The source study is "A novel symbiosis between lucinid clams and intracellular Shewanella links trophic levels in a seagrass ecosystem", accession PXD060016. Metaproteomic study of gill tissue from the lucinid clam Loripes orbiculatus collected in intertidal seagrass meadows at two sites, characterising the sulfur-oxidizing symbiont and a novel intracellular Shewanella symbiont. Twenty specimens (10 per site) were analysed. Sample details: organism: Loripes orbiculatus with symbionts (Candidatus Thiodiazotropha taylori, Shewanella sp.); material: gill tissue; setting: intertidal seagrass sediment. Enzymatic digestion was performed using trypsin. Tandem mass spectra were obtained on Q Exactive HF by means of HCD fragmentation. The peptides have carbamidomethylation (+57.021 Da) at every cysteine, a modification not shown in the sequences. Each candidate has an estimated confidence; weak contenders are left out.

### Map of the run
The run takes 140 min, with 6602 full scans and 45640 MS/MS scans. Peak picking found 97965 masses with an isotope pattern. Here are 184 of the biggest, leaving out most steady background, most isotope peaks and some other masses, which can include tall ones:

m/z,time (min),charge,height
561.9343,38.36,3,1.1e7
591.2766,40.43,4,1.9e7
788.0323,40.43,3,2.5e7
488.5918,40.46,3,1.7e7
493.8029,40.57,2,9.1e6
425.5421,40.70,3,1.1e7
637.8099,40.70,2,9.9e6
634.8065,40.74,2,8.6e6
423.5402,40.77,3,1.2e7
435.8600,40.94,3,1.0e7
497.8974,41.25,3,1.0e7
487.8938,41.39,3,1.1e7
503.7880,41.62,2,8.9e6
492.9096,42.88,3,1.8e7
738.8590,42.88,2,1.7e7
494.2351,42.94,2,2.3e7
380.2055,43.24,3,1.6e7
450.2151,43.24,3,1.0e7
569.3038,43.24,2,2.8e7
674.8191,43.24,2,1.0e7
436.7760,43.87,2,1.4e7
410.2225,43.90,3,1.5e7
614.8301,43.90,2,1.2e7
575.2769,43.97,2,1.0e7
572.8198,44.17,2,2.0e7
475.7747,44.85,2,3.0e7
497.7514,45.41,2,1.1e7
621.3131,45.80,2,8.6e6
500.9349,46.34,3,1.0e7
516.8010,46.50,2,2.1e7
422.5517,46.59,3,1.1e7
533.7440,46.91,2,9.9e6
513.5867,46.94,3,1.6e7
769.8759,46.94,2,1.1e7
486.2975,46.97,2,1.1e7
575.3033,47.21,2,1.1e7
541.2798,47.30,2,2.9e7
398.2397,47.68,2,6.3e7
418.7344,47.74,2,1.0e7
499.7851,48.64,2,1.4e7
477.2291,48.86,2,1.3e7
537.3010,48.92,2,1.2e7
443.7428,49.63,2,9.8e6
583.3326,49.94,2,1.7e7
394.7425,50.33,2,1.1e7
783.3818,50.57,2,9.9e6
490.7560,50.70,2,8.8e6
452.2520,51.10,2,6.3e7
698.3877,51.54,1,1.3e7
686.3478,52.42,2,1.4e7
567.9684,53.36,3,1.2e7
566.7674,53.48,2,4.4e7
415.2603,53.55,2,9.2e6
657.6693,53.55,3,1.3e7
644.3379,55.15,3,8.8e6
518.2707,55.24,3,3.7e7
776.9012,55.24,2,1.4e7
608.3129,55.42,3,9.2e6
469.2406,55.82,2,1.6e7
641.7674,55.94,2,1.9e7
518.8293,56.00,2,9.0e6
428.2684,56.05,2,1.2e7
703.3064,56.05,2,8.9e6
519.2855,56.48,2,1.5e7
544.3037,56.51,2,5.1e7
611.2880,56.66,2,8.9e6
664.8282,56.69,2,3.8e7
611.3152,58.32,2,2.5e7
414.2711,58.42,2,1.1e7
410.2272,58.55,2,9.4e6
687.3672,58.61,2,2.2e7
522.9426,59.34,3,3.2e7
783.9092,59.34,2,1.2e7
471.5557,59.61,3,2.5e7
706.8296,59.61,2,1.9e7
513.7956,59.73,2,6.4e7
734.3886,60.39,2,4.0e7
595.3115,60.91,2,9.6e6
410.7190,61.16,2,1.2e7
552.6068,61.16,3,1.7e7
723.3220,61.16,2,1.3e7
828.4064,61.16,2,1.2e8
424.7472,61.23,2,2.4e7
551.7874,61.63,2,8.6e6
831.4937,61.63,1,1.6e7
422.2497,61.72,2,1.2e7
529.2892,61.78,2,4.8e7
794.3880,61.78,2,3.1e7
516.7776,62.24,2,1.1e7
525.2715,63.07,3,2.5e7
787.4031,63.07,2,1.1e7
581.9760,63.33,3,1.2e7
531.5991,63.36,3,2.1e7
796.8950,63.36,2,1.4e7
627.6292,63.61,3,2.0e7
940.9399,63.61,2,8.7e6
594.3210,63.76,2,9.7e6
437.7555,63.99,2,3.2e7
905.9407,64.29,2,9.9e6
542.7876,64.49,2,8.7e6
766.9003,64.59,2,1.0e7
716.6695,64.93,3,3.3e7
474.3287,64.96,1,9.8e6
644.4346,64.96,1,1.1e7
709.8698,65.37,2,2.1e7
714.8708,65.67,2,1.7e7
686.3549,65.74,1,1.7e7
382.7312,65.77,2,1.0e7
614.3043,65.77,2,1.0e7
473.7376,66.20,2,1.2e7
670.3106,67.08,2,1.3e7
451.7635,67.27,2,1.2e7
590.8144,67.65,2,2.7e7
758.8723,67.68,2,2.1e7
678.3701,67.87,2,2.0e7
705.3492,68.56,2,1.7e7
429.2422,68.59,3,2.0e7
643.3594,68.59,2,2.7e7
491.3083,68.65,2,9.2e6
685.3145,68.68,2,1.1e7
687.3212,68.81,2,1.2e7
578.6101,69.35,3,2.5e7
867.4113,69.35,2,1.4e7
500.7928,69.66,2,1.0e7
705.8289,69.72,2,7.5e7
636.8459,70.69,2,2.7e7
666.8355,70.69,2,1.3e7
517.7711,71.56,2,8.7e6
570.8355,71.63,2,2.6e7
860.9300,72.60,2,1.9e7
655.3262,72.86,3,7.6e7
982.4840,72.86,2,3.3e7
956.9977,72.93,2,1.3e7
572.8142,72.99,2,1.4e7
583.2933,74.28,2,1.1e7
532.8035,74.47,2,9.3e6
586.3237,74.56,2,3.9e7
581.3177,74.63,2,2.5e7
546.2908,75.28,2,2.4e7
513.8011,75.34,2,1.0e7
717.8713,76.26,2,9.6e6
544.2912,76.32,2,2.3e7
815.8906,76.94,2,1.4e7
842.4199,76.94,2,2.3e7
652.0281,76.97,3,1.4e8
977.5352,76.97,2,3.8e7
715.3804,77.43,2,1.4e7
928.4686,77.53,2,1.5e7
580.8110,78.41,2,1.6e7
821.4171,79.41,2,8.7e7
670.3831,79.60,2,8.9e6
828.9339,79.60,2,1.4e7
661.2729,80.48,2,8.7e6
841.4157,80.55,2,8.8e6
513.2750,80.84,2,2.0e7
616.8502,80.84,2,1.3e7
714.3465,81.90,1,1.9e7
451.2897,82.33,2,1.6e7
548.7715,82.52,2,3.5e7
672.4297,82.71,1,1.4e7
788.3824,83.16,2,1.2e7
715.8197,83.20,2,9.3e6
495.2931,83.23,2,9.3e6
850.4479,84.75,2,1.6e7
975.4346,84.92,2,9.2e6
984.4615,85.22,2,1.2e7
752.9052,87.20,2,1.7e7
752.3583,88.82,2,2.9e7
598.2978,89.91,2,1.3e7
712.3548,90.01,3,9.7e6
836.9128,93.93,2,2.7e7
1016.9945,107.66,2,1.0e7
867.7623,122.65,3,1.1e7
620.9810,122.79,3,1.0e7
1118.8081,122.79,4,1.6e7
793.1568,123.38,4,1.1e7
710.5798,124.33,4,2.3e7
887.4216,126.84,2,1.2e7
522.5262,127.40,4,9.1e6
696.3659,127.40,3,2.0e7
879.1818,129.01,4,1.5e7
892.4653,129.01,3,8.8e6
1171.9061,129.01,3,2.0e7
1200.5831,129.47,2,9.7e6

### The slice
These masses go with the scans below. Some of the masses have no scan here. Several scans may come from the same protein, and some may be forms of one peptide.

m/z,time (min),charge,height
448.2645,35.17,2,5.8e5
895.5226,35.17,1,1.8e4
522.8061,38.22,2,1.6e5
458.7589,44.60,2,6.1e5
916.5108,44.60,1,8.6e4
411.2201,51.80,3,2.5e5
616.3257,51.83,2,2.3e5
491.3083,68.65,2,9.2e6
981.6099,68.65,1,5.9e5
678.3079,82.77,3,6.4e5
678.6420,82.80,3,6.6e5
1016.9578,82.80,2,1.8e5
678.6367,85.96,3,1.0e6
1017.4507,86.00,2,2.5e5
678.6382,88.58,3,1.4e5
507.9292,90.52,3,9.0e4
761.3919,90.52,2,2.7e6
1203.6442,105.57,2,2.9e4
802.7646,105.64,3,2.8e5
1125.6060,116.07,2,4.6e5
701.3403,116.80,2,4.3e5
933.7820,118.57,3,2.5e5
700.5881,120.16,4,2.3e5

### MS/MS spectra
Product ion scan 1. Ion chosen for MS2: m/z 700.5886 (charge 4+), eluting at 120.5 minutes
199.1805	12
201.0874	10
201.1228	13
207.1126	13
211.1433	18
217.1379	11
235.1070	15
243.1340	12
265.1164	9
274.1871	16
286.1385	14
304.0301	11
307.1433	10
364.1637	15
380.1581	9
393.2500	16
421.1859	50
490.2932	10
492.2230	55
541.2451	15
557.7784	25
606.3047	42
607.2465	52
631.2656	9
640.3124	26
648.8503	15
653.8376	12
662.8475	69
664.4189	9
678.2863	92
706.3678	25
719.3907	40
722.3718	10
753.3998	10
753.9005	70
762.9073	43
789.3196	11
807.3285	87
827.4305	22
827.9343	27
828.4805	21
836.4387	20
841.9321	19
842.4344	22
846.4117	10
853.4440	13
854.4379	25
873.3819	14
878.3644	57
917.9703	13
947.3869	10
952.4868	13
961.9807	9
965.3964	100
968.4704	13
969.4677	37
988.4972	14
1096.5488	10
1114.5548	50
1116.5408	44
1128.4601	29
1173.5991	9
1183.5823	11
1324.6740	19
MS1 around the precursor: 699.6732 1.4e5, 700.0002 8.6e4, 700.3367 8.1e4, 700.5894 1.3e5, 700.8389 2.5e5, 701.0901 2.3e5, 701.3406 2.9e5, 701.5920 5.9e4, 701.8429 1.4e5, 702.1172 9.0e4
Possible identities:
1. LKVYHDQTEPLISFYSAEADAGGCK	99%
Protein: Adenylate kinase (adk, A0A9E4U0F0, Candidatus Thiodiazotropha)
Ions assigned: 201.09 internal-AE, 201.12 internal-IS, 207.11 internal-SF-CO, 211.14 internal-PL, 235.11 internal-SF, 307.14 y(2), 364.16 y(3), 421.19 y(4), 492.22 y(5), 557.78 b(9)²⁺, 606.30 b(10)²⁺, 607.25 y(6), 653.84 b(11)-H2O²⁺, 662.85 b(11)²⁺, 678.29 y(7), 719.39 b(12)²⁺, 753.90 b(13)-H2O²⁺, 762.91 b(13)²⁺, 789.32 y(8)-H2O, 807.33 y(8), 827.43 b(14)-H2O²⁺, 827.93 b(14)-H2O²⁺ M+1, 836.44 b(14)²⁺, 878.36 y(9), 917.97 b(15)²⁺, 947.39 y(10)-H2O, 952.49 b(16)-H2O²⁺, 965.40 y(10), 988.50 b(17)-NH3²⁺, 1096.55 b(9)-H2O, 1114.55 b(9), 1128.46 y(11)

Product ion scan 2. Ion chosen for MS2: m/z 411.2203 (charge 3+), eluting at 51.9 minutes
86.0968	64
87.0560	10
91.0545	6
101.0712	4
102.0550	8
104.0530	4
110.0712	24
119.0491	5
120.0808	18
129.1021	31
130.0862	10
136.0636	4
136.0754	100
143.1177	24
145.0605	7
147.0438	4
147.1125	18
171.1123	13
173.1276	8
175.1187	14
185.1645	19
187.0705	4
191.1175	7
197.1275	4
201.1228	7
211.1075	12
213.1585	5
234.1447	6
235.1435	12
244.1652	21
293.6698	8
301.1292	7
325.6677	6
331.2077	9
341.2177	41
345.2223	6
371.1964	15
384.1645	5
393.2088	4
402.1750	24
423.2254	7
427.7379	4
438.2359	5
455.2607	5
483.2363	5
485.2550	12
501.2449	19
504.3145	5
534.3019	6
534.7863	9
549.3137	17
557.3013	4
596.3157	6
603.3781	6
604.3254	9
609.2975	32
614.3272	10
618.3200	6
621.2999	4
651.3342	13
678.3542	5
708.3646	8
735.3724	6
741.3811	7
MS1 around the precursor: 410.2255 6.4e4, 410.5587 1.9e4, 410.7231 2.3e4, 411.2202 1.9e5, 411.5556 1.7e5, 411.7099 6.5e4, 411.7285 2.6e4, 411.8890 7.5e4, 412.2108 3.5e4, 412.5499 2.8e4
Possible identities:
1. TYHVIYNPPK	99%
Protein: Adenylate kinase (adk, A0A9E4U0F0, Candidatus Thiodiazotropha)
Ions assigned: 86.10 imm(L/I), 87.06 imm(N), 110.07 imm(H), 129.10 y(1)-H2O, 130.09 y(1)-NH3, 136.08 imm(Y), 147.11 y(1), 171.11 y(3)²⁺, 185.16 internal-VI-CO, 213.16 internal-VI, 244.17 y(2), 301.13 internal-YH, 341.22 y(3), 384.16 b(3)-H2O, 402.18 b(3), 438.24 y(4)-NH3, 455.26 y(4), 483.24 b(4)-H2O, 501.24 b(4), 596.32 b(5)-H2O, 614.33 b(5), 618.32 y(5)

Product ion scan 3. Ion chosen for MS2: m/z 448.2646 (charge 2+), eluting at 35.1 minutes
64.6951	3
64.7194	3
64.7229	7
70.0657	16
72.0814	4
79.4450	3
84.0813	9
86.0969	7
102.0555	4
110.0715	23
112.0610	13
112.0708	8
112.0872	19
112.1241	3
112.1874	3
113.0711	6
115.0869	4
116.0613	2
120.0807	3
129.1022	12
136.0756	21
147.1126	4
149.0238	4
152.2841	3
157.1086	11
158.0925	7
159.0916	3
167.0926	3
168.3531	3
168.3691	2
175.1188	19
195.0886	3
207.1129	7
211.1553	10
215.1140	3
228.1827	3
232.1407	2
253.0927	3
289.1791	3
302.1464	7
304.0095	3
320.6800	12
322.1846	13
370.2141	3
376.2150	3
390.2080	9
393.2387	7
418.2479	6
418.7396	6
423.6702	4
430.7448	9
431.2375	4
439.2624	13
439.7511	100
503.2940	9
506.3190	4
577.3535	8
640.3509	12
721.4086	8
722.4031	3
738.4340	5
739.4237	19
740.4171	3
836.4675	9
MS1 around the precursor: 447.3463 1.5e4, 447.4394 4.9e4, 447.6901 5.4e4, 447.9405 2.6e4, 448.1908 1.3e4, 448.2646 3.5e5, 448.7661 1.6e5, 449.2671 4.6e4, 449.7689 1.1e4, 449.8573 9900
Possible identities:
1. RVHLASGR	99%
Protein: Adenylate kinase (adk, A0A9E4U0F0, Candidatus Thiodiazotropha)
Ions assigned: 72.08 imm(V), 86.10 imm(L/I), 110.07 imm(H), 112.09 imm(R-NH3), 157.11 y(1)-H2O, 158.09 y(1)-NH3, 175.12 y(1), 215.11 y(2)-NH3, 228.18 a(2), 232.14 y(2), 289.18 b(5)²⁺, 302.15 y(3)-NH3, 320.68 y(6)²⁺, 322.18 internal-HLA, 370.21 y(7)²⁺, 390.21 y(4), 393.24 b(3), 439.26 precursor-H2O²⁺, 439.75 precursor-NH3²⁺, 503.29 y(5), 506.32 b(4), 577.35 b(5), 640.35 y(6), 721.41 b(7), 739.42 y(7)

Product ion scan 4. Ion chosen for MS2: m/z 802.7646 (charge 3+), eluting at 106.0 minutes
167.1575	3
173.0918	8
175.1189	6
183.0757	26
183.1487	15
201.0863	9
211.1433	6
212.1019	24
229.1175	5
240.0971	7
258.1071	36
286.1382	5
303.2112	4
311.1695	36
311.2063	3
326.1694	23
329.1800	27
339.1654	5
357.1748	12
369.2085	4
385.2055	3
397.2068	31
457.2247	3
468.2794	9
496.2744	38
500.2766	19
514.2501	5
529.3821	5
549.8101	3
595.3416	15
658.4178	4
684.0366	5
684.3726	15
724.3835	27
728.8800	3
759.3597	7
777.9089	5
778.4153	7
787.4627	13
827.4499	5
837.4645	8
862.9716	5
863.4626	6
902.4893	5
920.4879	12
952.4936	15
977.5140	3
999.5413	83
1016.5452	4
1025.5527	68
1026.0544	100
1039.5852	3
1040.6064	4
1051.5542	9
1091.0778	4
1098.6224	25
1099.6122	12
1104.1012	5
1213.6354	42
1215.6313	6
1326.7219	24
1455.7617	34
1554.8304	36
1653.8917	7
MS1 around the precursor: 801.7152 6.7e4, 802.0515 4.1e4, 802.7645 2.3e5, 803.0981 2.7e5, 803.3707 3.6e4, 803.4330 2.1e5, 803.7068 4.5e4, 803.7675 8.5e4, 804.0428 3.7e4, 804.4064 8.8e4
Possible identities:
1. EAGVPIDAVVEIDVPDEEIIKR	99%
Protein: Adenylate kinase (adk, A0A9E4U0F0, Candidatus Thiodiazotropha)
Ions assigned: 173.09 a(2), 175.12 y(1), 183.08 b(2)-H2O, 183.15 internal-PI-CO, 201.09 b(2), 211.14 internal-PI, 229.12 internal-ID, 240.10 b(3)-H2O, 258.11 b(3), 286.14 internal-DAV, 303.21 y(2), 326.17 internal-PID, 329.18 a(4), 339.17 b(4)-H2O, 357.17 b(4), 385.21 internal-DAVV, 397.21 internal-PIDA, 457.22 internal-VEID, 496.27 internal-PIDAV, 500.28 y(8)²⁺, 529.38 y(4), 549.81 y(9)²⁺, 595.34 internal-PIDAVV, 658.42 y(5), 787.46 y(6), 827.45 y(14)²⁺, 862.97 y(15)²⁺, 902.49 y(7), 920.49 y(16)²⁺, 999.54 y(8), 1016.55 y(18)-H2O²⁺, 1025.55 y(18)²⁺, 1026.05 y(18)²⁺ M+1, 1213.64 y(10), 1326.72 y(11), 1455.76 y(12), 1554.83 y(13), 1653.89 y(14)

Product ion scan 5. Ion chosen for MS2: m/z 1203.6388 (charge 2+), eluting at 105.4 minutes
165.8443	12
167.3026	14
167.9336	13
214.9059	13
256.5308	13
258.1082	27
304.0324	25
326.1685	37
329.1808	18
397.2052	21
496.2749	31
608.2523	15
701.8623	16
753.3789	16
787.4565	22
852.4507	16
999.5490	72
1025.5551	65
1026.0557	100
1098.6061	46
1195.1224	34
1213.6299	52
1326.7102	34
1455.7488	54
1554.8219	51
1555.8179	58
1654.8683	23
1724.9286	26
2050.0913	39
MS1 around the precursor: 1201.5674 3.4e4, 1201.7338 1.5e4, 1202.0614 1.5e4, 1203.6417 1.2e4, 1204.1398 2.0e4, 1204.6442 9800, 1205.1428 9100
Same neutral mass as scan 4, at another charge. Recurring here: that scan's b(3), y(6), y(8), y(10), y(11), y(12), y(13) and y(18)²⁺.
Possible identities:
1. EAGVPIDAVVEIDVPDEEIIKR	99%
Protein: Adenylate kinase (adk, A0A9E4U0F0, Candidatus Thiodiazotropha)
Ions assigned: 258.11 b(3), 326.17 internal-PID, 397.21 internal-PIDA, 496.27 internal-PIDAV, 753.38 b(8), 787.46 y(6), 852.45 b(9), 999.55 y(8), 1025.56 y(18)²⁺, 1026.06 y(18)²⁺ M+1, 1098.61 y(9), 1195.12 precursor-NH3²⁺, 1213.63 y(10), 1326.71 y(11), 1455.75 y(12), 1554.82 y(13), 1555.82 y(13) M+1, 1724.93 y(15), 2050.09 y(18)

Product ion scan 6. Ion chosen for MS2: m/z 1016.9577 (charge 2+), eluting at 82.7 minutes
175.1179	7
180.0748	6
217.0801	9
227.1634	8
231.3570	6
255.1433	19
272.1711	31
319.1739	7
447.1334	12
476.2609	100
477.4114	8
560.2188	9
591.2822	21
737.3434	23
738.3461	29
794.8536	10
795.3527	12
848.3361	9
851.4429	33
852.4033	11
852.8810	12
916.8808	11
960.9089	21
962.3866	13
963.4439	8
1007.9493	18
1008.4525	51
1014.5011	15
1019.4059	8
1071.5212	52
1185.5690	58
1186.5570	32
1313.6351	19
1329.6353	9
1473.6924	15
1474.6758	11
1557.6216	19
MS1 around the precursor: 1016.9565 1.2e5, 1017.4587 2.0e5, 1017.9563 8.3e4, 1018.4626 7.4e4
Possible identities:
1. ISEDDCKNGYLFDGFPR	99%
Protein: Adenylate kinase (adk, A0A9E4U0F0, Candidatus Thiodiazotropha)
Ions assigned: 175.12 y(1), 217.08 internal-SE, 255.14 y(2)-NH3, 272.17 y(2), 447.13 internal-SEDD, 476.26 y(4), 560.22 b(5), 591.28 y(5), 737.34 y(12)²⁺, 738.35 y(6), 794.85 y(13)²⁺, 795.35 y(13)²⁺ M+1, 848.34 b(7), 851.44 y(7), 916.88 y(15)²⁺, 962.39 b(8), 1007.95 precursor-H2O²⁺, 1008.45 precursor-NH3²⁺, 1014.50 y(8), 1019.41 b(9), 1071.52 y(9), 1185.57 y(10), 1473.69 y(12), 1557.62 b(13)

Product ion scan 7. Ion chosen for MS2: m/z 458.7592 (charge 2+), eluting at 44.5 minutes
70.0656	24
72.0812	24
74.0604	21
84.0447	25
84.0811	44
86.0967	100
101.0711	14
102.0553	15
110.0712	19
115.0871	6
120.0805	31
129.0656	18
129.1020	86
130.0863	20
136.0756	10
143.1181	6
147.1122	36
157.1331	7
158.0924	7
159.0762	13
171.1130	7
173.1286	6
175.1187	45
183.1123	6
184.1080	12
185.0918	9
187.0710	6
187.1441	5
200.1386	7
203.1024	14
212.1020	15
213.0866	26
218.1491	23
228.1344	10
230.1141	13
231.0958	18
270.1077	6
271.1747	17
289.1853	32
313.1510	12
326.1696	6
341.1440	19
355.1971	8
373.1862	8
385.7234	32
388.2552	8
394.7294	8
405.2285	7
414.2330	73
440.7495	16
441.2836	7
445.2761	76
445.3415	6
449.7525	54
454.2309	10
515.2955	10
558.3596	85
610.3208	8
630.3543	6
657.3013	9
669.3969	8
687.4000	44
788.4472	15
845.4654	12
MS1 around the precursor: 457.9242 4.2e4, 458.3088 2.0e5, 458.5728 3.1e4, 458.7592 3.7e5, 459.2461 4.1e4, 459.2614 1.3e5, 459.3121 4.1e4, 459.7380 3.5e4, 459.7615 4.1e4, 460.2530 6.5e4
Possible identities:
1. AGTELGVAAK	99%
Protein: Adenylate kinase (adk, A0A9E4U0F0, Candidatus Thiodiazotropha)
Ions assigned: 72.08 imm(V), 74.06 imm(T), 84.04 imm(E-H2O), 84.08 imm(K-NH3), 86.10 imm(L/I), 101.07 a(2), 102.06 imm(E), 129.07 b(2), 129.10 y(1)-H2O, 130.09 y(1)-NH3, 143.12 internal-LG-CO, 147.11 y(1), 159.08 internal-GT, 171.11 internal-LG, 200.14 y(2)-H2O, 203.10 internal-TE-CO, 212.10 b(3)-H2O, 213.09 internal-TE-H2O, 218.15 y(2), 228.13 internal-GVA, 230.11 b(3), 231.10 internal-TE, 271.17 y(6)-NH3²⁺, 289.19 y(3), 341.14 b(4)-H2O, 385.72 y(8)-H2O²⁺, 388.26 y(4), 394.73 y(8)²⁺, 414.23 y(9)-H2O²⁺, 445.28 y(5), 449.75 precursor-H2O²⁺, 454.23 b(5)-H2O, 558.36 y(6), 610.32 b(7)-H2O, 669.40 y(7)-H2O, 687.40 y(7), 788.45 y(8), 845.47 y(9)

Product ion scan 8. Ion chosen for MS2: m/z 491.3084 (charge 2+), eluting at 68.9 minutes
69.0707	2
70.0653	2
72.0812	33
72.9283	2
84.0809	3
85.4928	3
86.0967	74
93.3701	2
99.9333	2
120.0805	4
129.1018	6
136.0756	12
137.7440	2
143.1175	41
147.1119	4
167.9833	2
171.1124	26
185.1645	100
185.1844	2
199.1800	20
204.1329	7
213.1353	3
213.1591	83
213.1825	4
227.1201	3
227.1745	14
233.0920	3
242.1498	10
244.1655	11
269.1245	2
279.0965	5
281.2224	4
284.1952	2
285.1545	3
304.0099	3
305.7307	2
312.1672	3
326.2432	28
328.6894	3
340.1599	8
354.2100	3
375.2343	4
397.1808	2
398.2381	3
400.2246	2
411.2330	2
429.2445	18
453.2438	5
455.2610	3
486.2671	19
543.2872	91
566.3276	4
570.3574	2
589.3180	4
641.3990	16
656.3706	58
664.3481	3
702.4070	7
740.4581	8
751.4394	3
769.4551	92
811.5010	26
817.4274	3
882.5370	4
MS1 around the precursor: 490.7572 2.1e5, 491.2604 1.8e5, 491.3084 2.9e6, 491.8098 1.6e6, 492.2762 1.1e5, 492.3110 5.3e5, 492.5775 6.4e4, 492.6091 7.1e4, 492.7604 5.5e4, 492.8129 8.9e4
Possible identities:
1. VILLGGPGAGK	99%
Protein: Adenylate kinase (adk, A0A9E4U0F0, Candidatus Thiodiazotropha)
Ions assigned: 70.07 imm(P), 72.08 imm(V), 84.08 imm(K-NH3), 86.10 imm(L/I), 129.10 y(1)-H2O, 143.12 internal-LG-CO, 147.11 y(1), 171.11 internal-LG, 185.16 a(2), 199.18 internal-IL-CO, 204.13 y(2), 213.16 b(2), 227.17 internal-IL, 269.12 internal-GGPG, 284.20 internal-LLG, 326.24 b(3), 328.69 y(8)²⁺, 429.24 y(5), 486.27 y(6), 543.29 y(7), 656.37 y(8), 769.46 y(9), 882.54 y(10)

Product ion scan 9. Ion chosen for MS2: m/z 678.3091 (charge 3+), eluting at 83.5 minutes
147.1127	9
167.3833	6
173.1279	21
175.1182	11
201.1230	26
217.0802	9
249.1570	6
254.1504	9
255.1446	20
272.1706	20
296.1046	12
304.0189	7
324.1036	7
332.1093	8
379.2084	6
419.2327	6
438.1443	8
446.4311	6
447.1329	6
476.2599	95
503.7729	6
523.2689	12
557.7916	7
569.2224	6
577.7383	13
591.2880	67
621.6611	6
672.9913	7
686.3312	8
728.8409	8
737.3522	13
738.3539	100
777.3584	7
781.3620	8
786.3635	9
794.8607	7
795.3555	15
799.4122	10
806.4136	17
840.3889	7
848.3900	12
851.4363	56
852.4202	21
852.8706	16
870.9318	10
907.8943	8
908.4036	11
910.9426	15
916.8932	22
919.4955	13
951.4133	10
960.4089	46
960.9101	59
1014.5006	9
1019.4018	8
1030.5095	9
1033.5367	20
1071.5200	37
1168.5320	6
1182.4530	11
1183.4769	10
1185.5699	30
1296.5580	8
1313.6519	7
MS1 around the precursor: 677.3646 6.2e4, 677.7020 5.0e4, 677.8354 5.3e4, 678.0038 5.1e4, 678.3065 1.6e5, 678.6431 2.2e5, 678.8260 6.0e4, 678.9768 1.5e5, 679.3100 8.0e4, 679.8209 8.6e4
Same neutral mass as scan 6, in a different charge state. The peaks in common include that scan's y(6), y(7), y(8), y(9), y(10), y(12)²⁺, y(13)²⁺ and y(15)²⁺.
Possible identities:
1. ISEDDCKNGYLFDGFPR	99%
Protein: Adenylate kinase (adk, A0A9E4U0F0, Candidatus Thiodiazotropha)
Ions assigned: 173.13 a(2), 175.12 y(1), 201.12 b(2), 217.08 internal-SE, 255.14 y(2)-NH3, 272.17 y(2), 332.11 internal-SED, 419.23 y(3), 447.13 internal-SEDD, 476.26 y(4), 591.29 y(5), 728.84 y(12)-NH3²⁺, 737.35 y(12)²⁺, 738.35 y(6), 794.86 y(13)²⁺, 851.44 y(7), 907.89 y(15)-H2O²⁺, 908.40 y(15)-H2O²⁺ M+1, 916.89 y(15)²⁺, 951.41 y(16)-H2O²⁺, 960.41 y(16)²⁺, 960.91 y(16)²⁺ M+1, 1014.50 y(8), 1019.40 b(9), 1071.52 y(9), 1168.53 y(10)-NH3, 1182.45 b(10), 1185.57 y(10), 1313.65 y(11)

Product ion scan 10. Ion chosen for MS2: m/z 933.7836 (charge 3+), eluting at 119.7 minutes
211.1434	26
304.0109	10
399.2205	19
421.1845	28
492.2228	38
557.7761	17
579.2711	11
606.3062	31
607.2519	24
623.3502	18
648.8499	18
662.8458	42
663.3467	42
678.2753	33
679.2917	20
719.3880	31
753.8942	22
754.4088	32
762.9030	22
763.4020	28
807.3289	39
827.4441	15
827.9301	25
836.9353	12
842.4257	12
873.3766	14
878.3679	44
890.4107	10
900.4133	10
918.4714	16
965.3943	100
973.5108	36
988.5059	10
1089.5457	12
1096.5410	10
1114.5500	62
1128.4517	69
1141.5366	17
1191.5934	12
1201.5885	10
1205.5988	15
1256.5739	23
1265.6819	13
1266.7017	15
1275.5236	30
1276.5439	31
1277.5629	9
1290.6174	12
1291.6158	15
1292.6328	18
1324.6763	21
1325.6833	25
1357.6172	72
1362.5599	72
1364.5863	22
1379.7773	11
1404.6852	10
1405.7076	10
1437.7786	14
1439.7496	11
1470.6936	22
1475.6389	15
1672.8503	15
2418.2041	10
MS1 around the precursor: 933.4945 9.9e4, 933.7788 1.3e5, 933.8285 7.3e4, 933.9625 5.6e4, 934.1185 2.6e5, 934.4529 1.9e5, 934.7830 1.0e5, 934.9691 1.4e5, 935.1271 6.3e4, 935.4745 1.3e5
Same neutral mass as scan 1, in a different charge state. Shared peaks include scan 1's y(4), y(5), y(6), y(7), y(8), y(9), y(10) and y(11).
Possible identities:
1. LKVYHDQTEPLISFYSAEADAGGCK	99%
Protein: Adenylate kinase (adk, A0A9E4U0F0, Candidatus Thiodiazotropha)
Ions assigned: 211.14 internal-PL, 421.18 y(4), 492.22 y(5), 557.78 b(9)²⁺, 606.31 b(10)²⁺, 607.25 y(6), 662.85 b(11)²⁺, 663.35 b(11)²⁺ M+1, 678.28 y(7), 719.39 b(12)²⁺, 753.89 b(13)-H2O²⁺, 762.90 b(13)²⁺, 763.40 b(13)²⁺ M+1, 807.33 y(8), 827.44 b(14)-H2O²⁺, 827.93 b(14)-NH3²⁺, 878.37 y(9), 965.39 y(10), 1096.54 b(9)-H2O, 1114.55 b(9), 1128.45 y(11), 1275.52 y(12), 1324.68 b(11), 1325.68 b(11) M+1, 1362.56 y(13), 1437.78 b(12), 1475.64 y(14)

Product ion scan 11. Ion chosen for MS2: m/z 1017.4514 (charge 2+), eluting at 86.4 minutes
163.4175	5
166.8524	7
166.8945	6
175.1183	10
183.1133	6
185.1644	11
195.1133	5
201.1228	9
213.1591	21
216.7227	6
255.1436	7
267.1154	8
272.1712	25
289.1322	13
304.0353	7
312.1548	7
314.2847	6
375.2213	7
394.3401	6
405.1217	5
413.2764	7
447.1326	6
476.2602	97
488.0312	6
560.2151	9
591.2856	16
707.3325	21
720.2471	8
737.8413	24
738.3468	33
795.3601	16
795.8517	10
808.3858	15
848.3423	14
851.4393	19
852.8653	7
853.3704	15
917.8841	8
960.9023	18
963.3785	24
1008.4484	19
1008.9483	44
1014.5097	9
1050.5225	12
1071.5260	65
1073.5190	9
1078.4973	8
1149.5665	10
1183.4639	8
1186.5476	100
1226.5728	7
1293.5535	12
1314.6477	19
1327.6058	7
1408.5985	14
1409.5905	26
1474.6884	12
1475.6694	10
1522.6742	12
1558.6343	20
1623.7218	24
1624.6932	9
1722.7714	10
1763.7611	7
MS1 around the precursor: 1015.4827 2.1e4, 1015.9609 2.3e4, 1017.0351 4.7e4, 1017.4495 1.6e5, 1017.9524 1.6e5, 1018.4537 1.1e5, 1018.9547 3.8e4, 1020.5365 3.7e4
Relative to scan 9, this peptide measures about 0.98 Da heavier. Recurring here: scan 9's y(1), y(2), y(4), y(5), y(6), y(7), y(8) and y(9). Shifted by that mass, divided by the ion's charge: that scan's y(10) to 1186.55, y(11) to 1314.65, y(12)²⁺ to 737.84, y(13)²⁺ to 795.36, y(16)²⁺ to 960.90.
Possible identities:
1. ISEDDCKN[Deamidated]GYLFDGFPR	99%
Protein: Adenylate kinase (adk, A0A9E4U0F0, Candidatus Thiodiazotropha)
Ions assigned: 175.12 y(1), 183.11 b(2)-H2O, 201.12 b(2), 255.14 y(2)-NH3, 272.17 y(2), 289.13 internal-CK, 312.15 b(3)-H2O, 447.13 internal-SEDD, 476.26 y(4), 560.22 b(5), 591.29 y(5), 720.25 b(6), 737.84 y(12)²⁺, 738.35 y(6), 795.36 y(13)²⁺, 848.34 b(7), 851.44 y(7), 852.87 y(14)²⁺, 960.90 y(16)²⁺, 963.38 b(8), 1008.45 precursor-H2O²⁺, 1008.95 precursor-NH3²⁺, 1014.51 y(8), 1071.53 y(9), 1183.46 b(10), 1186.55 y(10), 1314.65 y(11), 1474.69 y(12), 1558.63 b(13)

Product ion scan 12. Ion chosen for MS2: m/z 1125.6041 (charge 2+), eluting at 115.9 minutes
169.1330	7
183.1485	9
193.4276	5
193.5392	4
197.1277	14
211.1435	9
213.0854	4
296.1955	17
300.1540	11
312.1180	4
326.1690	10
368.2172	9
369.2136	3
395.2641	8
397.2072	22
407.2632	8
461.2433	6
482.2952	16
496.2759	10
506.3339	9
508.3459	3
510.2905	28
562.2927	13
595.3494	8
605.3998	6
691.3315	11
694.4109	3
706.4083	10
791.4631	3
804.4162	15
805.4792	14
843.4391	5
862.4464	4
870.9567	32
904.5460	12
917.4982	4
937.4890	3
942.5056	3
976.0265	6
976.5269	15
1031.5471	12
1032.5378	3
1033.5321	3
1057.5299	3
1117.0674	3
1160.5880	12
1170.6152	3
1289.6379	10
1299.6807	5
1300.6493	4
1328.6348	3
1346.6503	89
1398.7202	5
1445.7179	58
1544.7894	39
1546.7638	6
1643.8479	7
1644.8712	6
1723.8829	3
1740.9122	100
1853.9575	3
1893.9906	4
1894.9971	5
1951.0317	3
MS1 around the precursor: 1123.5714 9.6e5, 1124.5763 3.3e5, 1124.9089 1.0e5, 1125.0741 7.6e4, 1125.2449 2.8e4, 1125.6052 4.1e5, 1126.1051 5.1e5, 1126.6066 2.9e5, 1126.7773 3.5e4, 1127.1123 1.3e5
Possible identities:
1. EAGVPIDAVVEIDVPDEEIIK	65%
2. another sequence or form	35%
Protein: Adenylate kinase (adk, A0A9E4U0F0, Candidatus Thiodiazotropha), if the peptide is right
Ions assigned: 843.44 y(7), 942.51 y(8), 1057.53 y(9), 1117.07 precursor-NH3²⁺, 1170.62 y(10), 1398.72 y(12), 1893.99 y(17), 1895.00 y(17) M+1

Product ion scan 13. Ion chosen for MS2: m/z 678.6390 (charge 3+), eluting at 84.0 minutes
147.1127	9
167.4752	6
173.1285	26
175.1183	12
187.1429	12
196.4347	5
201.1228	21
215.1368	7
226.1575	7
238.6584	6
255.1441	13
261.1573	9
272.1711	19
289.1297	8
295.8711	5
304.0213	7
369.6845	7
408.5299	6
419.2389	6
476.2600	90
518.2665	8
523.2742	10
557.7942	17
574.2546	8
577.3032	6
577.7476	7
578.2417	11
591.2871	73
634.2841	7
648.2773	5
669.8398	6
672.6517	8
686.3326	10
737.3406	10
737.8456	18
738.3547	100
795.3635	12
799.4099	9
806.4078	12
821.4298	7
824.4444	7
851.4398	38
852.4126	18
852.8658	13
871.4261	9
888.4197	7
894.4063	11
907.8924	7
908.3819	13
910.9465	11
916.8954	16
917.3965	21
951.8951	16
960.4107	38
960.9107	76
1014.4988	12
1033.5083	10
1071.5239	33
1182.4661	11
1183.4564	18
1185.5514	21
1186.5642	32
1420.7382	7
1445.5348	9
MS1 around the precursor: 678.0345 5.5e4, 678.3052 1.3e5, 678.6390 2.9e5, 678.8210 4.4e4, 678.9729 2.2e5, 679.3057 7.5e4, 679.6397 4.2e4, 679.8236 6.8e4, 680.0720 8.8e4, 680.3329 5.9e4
Same neutral mass as scan 11, at another charge, but 2 min earlier. The peaks in common include scan 11's y(7), y(8), y(9), y(10), y(12)²⁺, y(13)²⁺, y(14)²⁺ and y(16)²⁺.
Possible identities:
1. ISEDDCKN[Deamidated]GYLFDGFPR	98%
Protein: Adenylate kinase (adk, A0A9E4U0F0, Candidatus Thiodiazotropha)
Ions assigned: 173.13 a(2), 175.12 y(1), 201.12 b(2), 255.14 y(2)-NH3, 261.16 internal-LF, 272.17 y(2), 289.13 internal-CK, 369.68 y(6)²⁺, 419.24 y(3), 476.26 y(4), 574.25 y(5)-NH3, 591.29 y(5), 737.85 y(12)²⁺, 738.35 y(6), 795.36 y(13)²⁺, 851.44 y(7), 852.87 y(14)²⁺, 908.38 y(15)-H2O²⁺, 917.40 y(15)²⁺, 951.90 y(16)-H2O²⁺, 960.91 y(16)²⁺, 1014.50 y(8), 1071.52 y(9), 1183.46 b(10), 1186.56 y(10)

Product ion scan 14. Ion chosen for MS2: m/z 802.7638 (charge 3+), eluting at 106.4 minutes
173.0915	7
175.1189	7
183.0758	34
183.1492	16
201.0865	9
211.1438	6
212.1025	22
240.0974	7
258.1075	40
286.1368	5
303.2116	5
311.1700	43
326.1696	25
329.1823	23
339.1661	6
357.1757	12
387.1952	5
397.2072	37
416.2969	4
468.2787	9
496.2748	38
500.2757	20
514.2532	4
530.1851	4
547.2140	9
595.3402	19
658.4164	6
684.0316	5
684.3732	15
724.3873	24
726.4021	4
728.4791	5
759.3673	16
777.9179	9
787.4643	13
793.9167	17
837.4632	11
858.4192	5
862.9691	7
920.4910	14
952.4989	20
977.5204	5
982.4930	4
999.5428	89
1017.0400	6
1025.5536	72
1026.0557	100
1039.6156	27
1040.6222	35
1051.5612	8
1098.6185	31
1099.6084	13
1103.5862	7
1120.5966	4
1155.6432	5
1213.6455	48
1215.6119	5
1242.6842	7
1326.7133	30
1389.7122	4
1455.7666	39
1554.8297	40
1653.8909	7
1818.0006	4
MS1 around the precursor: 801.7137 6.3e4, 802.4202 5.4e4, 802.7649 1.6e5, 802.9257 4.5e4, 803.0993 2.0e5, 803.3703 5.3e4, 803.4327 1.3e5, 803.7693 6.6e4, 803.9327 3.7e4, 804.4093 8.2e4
The same precursor as scan 4 and at about the same time. Recurring here: that scan's y(10), y(11), y(12), y(13), y(14), y(15)²⁺, y(16)²⁺ and y(18)²⁺.
Possible identities:
1. EAGVPIDAVVEIDVPDEEIIKR	99%
Protein: Adenylate kinase (adk, A0A9E4U0F0, Candidatus Thiodiazotropha)
Ions assigned: 173.09 a(2), 175.12 y(1), 183.08 b(2)-H2O, 183.15 internal-PI-CO, 201.09 b(2), 211.14 internal-PI, 240.10 b(3)-H2O, 258.11 b(3), 286.14 internal-DAV, 303.21 y(2), 326.17 internal-PID, 329.18 a(4), 339.17 b(4)-H2O, 357.18 b(4), 397.21 internal-PIDA, 416.30 y(3), 496.27 internal-PIDAV, 500.28 y(8)²⁺, 595.34 internal-PIDAVV, 658.42 y(5), 777.92 y(13)²⁺, 787.46 y(6), 862.97 y(15)²⁺, 920.49 y(16)²⁺, 999.54 y(8), 1017.04 y(18)-NH3²⁺, 1025.55 y(18)²⁺, 1026.06 y(18)²⁺ M+1, 1098.62 y(9), 1103.59 y(20)²⁺, 1213.65 y(10), 1326.71 y(11), 1389.71 b(14)-H2O, 1455.77 y(12), 1554.83 y(13), 1653.89 y(14)

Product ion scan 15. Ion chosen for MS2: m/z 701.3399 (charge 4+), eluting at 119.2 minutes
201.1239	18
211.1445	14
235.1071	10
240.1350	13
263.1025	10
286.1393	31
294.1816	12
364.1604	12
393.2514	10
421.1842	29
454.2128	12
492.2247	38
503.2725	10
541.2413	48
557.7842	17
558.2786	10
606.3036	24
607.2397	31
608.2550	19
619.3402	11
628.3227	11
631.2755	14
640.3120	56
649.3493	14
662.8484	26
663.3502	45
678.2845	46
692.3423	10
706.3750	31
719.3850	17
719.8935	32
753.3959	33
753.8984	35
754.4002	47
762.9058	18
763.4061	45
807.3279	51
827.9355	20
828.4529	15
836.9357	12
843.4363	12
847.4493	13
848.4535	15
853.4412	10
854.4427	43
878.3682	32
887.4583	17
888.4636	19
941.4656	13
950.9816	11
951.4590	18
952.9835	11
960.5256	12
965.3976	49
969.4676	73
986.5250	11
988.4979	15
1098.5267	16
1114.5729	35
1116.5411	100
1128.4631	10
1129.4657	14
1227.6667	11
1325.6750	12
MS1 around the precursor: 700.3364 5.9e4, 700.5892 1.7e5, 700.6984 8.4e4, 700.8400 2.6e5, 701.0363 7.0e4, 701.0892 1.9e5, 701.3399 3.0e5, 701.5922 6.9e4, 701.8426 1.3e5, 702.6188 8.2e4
Possible identities:
1. LKVYHDQTEPLISFYSAEADAGGCK at M+3	99%
Protein: Adenylate kinase (adk, A0A9E4U0F0, Candidatus Thiodiazotropha)
Ions assigned: 364.16 y(3), 421.18 y(4), 492.22 y(5), 557.78 b(9)²⁺, 606.30 b(10)²⁺, 607.24 y(6), 662.85 b(11)²⁺, 663.35 b(11)²⁺ M+1, 678.28 y(7), 719.39 b(12)²⁺, 753.90 b(13)-H2O²⁺, 754.40 b(13)-NH3²⁺, 762.91 b(13)²⁺, 763.41 b(13)²⁺ M+1, 807.33 y(8), 827.94 b(14)-NH3²⁺, 878.37 y(9), 952.98 b(16)-NH3²⁺, 965.40 y(10), 988.50 b(17)-NH3²⁺, 1128.46 y(11), 1129.47 y(11) M+1

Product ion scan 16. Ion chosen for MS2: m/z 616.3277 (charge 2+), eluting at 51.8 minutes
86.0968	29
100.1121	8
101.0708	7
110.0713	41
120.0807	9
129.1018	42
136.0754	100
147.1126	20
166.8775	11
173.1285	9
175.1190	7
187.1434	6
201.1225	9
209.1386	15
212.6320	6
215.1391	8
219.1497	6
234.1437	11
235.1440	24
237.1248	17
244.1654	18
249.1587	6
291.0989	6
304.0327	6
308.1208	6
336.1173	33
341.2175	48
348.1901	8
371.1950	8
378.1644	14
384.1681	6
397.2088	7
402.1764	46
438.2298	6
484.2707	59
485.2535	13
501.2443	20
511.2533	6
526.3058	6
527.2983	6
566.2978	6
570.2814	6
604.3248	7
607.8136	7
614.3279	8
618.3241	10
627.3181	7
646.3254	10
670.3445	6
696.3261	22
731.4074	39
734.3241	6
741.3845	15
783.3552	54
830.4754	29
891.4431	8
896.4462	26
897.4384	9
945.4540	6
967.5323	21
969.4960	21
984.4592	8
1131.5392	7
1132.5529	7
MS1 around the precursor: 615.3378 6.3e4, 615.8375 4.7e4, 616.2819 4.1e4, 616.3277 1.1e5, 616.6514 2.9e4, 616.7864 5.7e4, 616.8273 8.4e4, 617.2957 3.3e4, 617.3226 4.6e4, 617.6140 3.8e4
Same neutral mass as scan 2, at another charge and at about the same time. Recurring here: that scan's b(3), b(4), b(5), y(1), y(2), y(3) and y(5).
Possible identities:
1. TYHVIYNPPK	99%
Protein: Adenylate kinase (adk, A0A9E4U0F0, Candidatus Thiodiazotropha)
Ions assigned: 86.10 imm(L/I), 110.07 imm(H), 129.10 y(1)-H2O, 136.08 imm(Y), 147.11 y(1), 237.12 a(2), 244.17 y(2), 341.22 y(3), 384.17 b(3)-H2O, 402.18 b(3), 438.23 y(4)-NH3, 484.27 y(8)²⁺, 501.24 b(4), 607.81 precursor-NH3²⁺, 614.33 b(5), 618.32 y(5), 731.41 y(6), 830.48 y(7), 967.53 y(8)

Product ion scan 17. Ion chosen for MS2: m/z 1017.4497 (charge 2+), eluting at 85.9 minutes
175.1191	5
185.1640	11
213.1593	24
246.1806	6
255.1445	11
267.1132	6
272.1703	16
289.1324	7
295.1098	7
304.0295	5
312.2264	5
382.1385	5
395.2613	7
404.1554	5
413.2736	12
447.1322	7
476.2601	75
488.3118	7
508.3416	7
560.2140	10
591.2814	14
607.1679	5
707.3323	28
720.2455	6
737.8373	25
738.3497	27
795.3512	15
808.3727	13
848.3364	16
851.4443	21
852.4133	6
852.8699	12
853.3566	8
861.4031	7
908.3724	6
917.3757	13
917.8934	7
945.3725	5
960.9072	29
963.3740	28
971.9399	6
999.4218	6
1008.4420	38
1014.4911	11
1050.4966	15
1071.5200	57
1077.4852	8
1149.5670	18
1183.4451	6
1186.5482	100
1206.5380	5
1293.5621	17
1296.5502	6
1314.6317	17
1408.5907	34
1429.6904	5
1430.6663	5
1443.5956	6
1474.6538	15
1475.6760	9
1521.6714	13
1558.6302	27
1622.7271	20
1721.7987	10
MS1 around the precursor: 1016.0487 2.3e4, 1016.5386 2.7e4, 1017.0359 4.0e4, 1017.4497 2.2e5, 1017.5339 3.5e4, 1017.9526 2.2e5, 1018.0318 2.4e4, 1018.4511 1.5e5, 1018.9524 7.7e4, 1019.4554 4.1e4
The same precursor as scan 11 and at about the same time. The peaks in common include scan 11's y(8), y(9), y(10), y(11), y(12)²⁺, y(13)²⁺, y(14)²⁺ and y(16)²⁺.
Possible identities:
1. ISEDDCKN[Deamidated]GYLFDGFPR	99%
Protein: Adenylate kinase (adk, A0A9E4U0F0, Candidatus Thiodiazotropha)
Ions assigned: 175.12 y(1), 255.14 y(2)-NH3, 272.17 y(2), 289.13 internal-CK, 404.16 internal-DCK, 447.13 internal-SEDD, 476.26 y(4), 560.21 b(5), 591.28 y(5), 720.25 b(6), 737.84 y(12)²⁺, 738.35 y(6), 795.35 y(13)²⁺, 848.34 b(7), 851.44 y(7), 852.87 y(14)²⁺, 908.37 y(15)-H2O²⁺, 917.38 y(15)²⁺, 945.37 b(8)-H2O, 960.91 y(16)²⁺, 963.37 b(8), 1008.44 precursor-H2O²⁺, 1014.49 y(8), 1071.52 y(9), 1183.45 b(10), 1186.55 y(10), 1296.55 b(11), 1314.63 y(11), 1443.60 b(12), 1474.65 y(12), 1558.63 b(13)

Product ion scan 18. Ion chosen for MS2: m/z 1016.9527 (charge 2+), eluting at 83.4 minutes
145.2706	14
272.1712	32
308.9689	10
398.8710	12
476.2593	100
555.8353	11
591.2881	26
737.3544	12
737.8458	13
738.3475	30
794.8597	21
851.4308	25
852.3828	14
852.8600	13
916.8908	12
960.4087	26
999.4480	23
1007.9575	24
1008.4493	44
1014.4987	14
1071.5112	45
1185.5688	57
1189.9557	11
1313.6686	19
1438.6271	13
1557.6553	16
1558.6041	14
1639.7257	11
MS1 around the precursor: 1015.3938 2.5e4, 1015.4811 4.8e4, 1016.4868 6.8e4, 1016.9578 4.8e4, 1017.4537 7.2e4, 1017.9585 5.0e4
Same precursor as scan 6. The peaks in common include that scan's y(6), y(7), y(8), y(9), y(10), y(12)²⁺, y(13)²⁺ and y(15)²⁺.
Possible identities:
1. ISEDDCKNGYLFDGFPR	90%
Protein: Adenylate kinase (adk, A0A9E4U0F0, Candidatus Thiodiazotropha)
Ions assigned: 272.17 y(2), 476.26 y(4), 591.29 y(5), 737.35 y(12)²⁺, 738.35 y(6), 794.86 y(13)²⁺, 851.43 y(7), 852.38 y(14)²⁺, 916.89 y(15)²⁺, 960.41 y(16)²⁺, 1007.96 precursor-H2O²⁺, 1008.45 precursor-NH3²⁺, 1014.50 y(8), 1071.51 y(9), 1185.57 y(10), 1313.67 y(11), 1557.66 b(13)

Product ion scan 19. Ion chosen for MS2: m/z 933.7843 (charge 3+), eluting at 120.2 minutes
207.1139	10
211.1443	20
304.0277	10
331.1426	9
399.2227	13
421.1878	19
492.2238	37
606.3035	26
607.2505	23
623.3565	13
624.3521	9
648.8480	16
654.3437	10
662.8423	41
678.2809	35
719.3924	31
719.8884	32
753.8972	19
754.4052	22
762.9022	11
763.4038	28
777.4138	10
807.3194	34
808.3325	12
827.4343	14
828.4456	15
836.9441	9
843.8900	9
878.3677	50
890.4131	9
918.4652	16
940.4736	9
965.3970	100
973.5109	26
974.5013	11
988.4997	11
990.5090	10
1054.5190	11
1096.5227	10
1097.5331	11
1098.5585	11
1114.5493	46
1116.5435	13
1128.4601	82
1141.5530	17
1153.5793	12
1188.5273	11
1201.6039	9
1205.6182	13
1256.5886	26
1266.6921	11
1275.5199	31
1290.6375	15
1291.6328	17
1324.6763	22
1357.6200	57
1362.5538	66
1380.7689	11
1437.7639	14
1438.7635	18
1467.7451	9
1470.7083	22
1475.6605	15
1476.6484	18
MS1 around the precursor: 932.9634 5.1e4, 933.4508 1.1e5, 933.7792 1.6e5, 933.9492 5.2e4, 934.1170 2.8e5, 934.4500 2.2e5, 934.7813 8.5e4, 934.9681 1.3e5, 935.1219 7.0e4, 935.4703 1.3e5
The same precursor as scan 10 and at about the same time. The peaks in common include that scan's y(7), y(8), y(9), y(10), y(11), y(12), y(13) and y(14).
Possible identities:
1. LKVYHDQTEPLISFYSAEADAGGCK	99%
Protein: Adenylate kinase (adk, A0A9E4U0F0, Candidatus Thiodiazotropha)
Ions assigned: 211.14 internal-PL, 421.19 y(4), 492.22 y(5), 606.30 b(10)²⁺, 607.25 y(6), 623.36 b(5)-H2O, 624.35 b(5)-NH3, 654.34 b(11)-NH3²⁺, 662.84 b(11)²⁺, 678.28 y(7), 719.39 b(12)²⁺, 719.89 b(12)²⁺ M+1, 753.90 b(13)-H2O²⁺, 754.41 b(13)-NH3²⁺, 762.90 b(13)²⁺, 807.32 y(8), 827.43 b(14)-H2O²⁺, 878.37 y(9), 965.40 y(10), 988.50 b(17)-NH3²⁺, 1096.52 b(9)-H2O, 1097.53 b(9)-NH3, 1114.55 b(9), 1128.46 y(11), 1275.52 y(12), 1324.68 b(11), 1362.55 y(13), 1437.76 b(12), 1438.76 b(12) M+1, 1475.66 y(14)

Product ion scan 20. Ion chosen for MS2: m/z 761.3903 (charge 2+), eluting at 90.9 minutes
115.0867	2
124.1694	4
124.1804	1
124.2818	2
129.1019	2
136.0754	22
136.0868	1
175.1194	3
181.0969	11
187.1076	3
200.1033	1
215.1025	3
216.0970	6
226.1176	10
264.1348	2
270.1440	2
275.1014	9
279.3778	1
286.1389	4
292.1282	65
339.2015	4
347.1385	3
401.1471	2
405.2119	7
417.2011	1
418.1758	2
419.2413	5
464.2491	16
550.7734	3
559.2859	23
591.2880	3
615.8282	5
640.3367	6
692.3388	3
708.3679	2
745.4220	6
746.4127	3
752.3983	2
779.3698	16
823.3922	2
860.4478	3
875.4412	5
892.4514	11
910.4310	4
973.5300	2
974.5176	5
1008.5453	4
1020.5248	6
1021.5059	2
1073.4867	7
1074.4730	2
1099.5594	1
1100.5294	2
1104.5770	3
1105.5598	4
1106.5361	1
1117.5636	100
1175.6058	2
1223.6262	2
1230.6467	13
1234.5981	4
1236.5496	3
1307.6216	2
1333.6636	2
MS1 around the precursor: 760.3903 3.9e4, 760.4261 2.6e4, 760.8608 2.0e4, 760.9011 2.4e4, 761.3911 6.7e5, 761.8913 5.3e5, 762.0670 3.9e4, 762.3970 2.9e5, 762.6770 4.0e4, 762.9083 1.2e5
Possible identities:
1. YQIPQISTGDMLR	99%
Protein: Adenylate kinase (adk, A0A9E4U0F0, Candidatus Thiodiazotropha)
Ions assigned: 136.08 imm(Y), 175.12 y(1), 226.12 internal-PQ, 264.13 a(2), 275.10 b(2)-NH3, 292.13 b(2), 339.20 internal-QIP, 405.21 b(3), 419.24 y(3), 550.77 y(10)-NH3²⁺, 559.29 y(10)²⁺, 591.29 y(5), 615.83 y(11)²⁺, 692.34 y(6), 779.37 y(7), 892.45 y(8), 1099.56 y(10)-H2O, 1100.53 y(10)-NH3, 1117.56 y(10), 1230.65 y(11)

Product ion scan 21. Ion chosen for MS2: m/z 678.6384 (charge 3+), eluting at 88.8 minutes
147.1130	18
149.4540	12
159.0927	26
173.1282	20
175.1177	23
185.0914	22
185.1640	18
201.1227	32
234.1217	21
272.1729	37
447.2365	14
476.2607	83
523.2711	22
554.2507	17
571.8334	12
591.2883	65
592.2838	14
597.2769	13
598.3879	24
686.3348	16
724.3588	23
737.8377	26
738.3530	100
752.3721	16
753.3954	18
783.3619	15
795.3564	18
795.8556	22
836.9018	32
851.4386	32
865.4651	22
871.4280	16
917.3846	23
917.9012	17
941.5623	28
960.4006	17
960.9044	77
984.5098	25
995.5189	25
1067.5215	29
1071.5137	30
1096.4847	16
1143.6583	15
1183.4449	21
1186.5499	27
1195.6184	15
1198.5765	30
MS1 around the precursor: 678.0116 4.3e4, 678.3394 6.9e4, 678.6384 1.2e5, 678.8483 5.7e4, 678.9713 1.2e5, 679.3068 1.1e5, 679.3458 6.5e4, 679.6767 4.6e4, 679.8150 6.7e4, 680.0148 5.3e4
Same precursor as scan 13, but 5 min later. The peaks in common include that scan's y(6), y(7), y(9), y(10), y(12)²⁺, y(13)²⁺, y(15)²⁺ and y(16)²⁺.
Possible identities:
1. ISEDDCKN[Deamidated]GYLFDGFPR	98%
Protein: Adenylate kinase (adk, A0A9E4U0F0, Candidatus Thiodiazotropha)
Ions assigned: 173.13 a(2), 175.12 y(1), 201.12 b(2), 272.17 y(2), 476.26 y(4), 591.29 y(5), 737.84 y(12)²⁺, 738.35 y(6), 795.36 y(13)²⁺, 795.86 y(13)²⁺ M+1, 851.44 y(7), 917.38 y(15)²⁺, 960.90 y(16)²⁺, 1071.51 y(9), 1183.44 b(10), 1186.55 y(10)

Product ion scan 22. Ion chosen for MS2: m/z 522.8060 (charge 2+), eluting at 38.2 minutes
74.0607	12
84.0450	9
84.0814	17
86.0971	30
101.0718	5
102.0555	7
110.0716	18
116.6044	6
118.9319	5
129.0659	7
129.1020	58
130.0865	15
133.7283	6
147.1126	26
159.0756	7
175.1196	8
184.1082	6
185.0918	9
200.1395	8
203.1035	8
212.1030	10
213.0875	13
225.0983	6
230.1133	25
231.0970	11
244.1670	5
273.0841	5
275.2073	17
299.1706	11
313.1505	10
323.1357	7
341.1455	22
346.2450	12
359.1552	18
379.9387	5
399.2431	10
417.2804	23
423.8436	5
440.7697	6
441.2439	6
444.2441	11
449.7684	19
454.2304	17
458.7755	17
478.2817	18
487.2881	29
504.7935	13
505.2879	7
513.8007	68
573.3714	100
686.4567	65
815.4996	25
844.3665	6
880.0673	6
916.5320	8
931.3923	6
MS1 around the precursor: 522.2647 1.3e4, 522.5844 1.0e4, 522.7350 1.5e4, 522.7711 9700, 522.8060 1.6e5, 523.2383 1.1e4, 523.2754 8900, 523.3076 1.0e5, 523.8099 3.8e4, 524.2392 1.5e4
Against scan 7, this peptide measures about 128.09 Da heavier. The peaks in common include that scan's b(2), b(3) and y(1). Moved by the same mass: that scan's y(2) to 346.25 (y(3) here), y(3) to 417.28 (y(4) here), y(5) to 573.37 (y(6) here), y(6) to 686.46 (y(7) here), y(7) to 815.50 (y(8) here).
Possible identities:
1. AGTELGVAAKK	99%
Protein: Adenylate kinase (adk, A0A9E4U0F0, Candidatus Thiodiazotropha)
Ions assigned: 74.06 imm(T), 84.05 imm(E-H2O), 84.08 imm(K-NH3), 86.10 imm(L/I), 101.07 a(2), 102.06 imm(E), 129.07 b(2), 129.10 y(1)-H2O, 130.09 y(1)-NH3, 147.11 y(1), 159.08 internal-GT, 200.14 internal-AK, 203.10 internal-TE-CO, 212.10 b(3)-H2O, 213.09 internal-TE-H2O, 230.11 b(3), 231.10 internal-TE, 275.21 y(2), 299.17 internal-GVAA, 341.15 b(4)-H2O, 346.25 y(3), 359.16 b(4), 399.24 y(8)-H2O²⁺, 417.28 y(4), 441.24 b(10)-NH3²⁺, 449.77 y(9)-H2O²⁺, 454.23 b(5)-H2O, 458.78 y(9)²⁺, 478.28 y(10)-H2O²⁺, 487.29 y(10)²⁺, 513.80 precursor-H2O²⁺, 573.37 y(6), 686.46 y(7), 815.50 y(8)

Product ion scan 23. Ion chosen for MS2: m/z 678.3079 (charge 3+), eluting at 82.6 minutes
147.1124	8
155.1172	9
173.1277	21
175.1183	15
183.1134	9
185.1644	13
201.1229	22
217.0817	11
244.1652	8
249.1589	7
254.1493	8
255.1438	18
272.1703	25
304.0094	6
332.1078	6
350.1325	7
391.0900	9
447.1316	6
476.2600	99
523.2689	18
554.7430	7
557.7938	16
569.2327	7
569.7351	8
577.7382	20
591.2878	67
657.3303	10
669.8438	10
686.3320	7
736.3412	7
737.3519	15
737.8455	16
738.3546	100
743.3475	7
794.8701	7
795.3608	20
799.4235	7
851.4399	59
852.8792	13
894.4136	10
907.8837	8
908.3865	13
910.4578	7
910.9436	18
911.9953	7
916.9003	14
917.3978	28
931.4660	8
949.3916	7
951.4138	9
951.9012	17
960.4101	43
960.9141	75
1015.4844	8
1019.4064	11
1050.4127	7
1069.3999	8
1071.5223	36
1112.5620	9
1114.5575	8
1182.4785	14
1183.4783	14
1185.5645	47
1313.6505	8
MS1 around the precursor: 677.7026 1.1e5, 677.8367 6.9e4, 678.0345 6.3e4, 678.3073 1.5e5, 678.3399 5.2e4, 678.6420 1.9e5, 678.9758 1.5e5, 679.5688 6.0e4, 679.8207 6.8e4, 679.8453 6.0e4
The same neutral mass as scan 6, in a different charge state and at about the same time. Recurring here: scan 6's y(5), y(6), y(7), y(9), y(10), y(12)²⁺, y(13)²⁺ and y(15)²⁺.
Possible identities:
1. ISEDDCKNGYLFDGFPR	99%
Protein: Adenylate kinase (adk, A0A9E4U0F0, Candidatus Thiodiazotropha)
Ions assigned: 173.13 a(2), 175.12 y(1), 183.11 b(2)-H2O, 201.12 b(2), 217.08 internal-SE, 255.14 y(2)-NH3, 272.17 y(2), 332.11 internal-SED, 391.09 internal-DDC, 447.13 internal-SEDD, 476.26 y(4), 591.29 y(5), 657.33 y(11)²⁺, 737.35 y(12)²⁺, 738.35 y(6), 794.87 y(13)²⁺, 851.44 y(7), 907.88 y(15)-H2O²⁺, 908.39 y(15)-NH3²⁺, 916.90 y(15)²⁺, 917.40 y(15)²⁺ M+1, 951.41 y(16)-H2O²⁺, 951.90 y(16)-NH3²⁺, 960.41 y(16)²⁺, 960.91 y(16)²⁺ M+1, 1019.41 b(9), 1071.52 y(9), 1182.48 b(10), 1183.48 b(10) M+1, 1185.56 y(10), 1313.65 y(11)

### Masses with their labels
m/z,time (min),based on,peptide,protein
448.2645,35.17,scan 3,RVHLASGR,adk
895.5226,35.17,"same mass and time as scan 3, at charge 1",RVHLASGR,adk
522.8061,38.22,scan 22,AGTELGVAAKK,adk
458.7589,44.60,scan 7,AGTELGVAAK,adk
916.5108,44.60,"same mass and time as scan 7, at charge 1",AGTELGVAAK,adk
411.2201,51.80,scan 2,TYHVIYNPPK,adk
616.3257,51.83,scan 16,TYHVIYNPPK,adk
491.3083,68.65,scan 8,VILLGGPGAGK,adk
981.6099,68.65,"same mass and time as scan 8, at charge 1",VILLGGPGAGK,adk
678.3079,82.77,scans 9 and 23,ISEDDCKNGYLFDGFPR,adk
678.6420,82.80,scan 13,ISEDDCKN[Deamidated]GYLFDGFPR,adk
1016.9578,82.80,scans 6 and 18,ISEDDCKNGYLFDGFPR,adk
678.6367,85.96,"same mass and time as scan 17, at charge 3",ISEDDCKN[Deamidated]GYLFDGFPR,adk
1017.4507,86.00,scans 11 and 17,ISEDDCKN[Deamidated]GYLFDGFPR,adk
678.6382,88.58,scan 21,ISEDDCKN[Deamidated]GYLFDGFPR,adk
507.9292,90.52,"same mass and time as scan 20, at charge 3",YQIPQISTGDMLR,adk
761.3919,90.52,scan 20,YQIPQISTGDMLR,adk
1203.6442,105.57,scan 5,EAGVPIDAVVEIDVPDEEIIKR,adk
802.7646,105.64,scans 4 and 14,EAGVPIDAVVEIDVPDEEIIKR,adk
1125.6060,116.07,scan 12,EAGVPIDAVVEIDVPDEEIIK (uncertain),"adk, if the peptide is right"
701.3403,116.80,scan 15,LKVYHDQTEPLISFYSAEADAGGCK at M+3,adk
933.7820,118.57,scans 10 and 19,LKVYHDQTEPLISFYSAEADAGGCK,adk
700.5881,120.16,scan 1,LKVYHDQTEPLISFYSAEADAGGCK,adk

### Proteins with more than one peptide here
- Scans 1, 2, 3, 4, 5, 6, 7, 8, 9, 10, 11, 13, 14, 15, 16, 17, 18, 19, 20, 21, 22 and 23: 9 peptides of Adenylate kinase (adk, A0A9E4U0F0, Candidatus Thiodiazotropha). These scans cover residues 3-13, 24-36, 41-51, 72-88, 98-119, 124-141 and 168-192 of its 214 residues. Scan 12 may belong here too.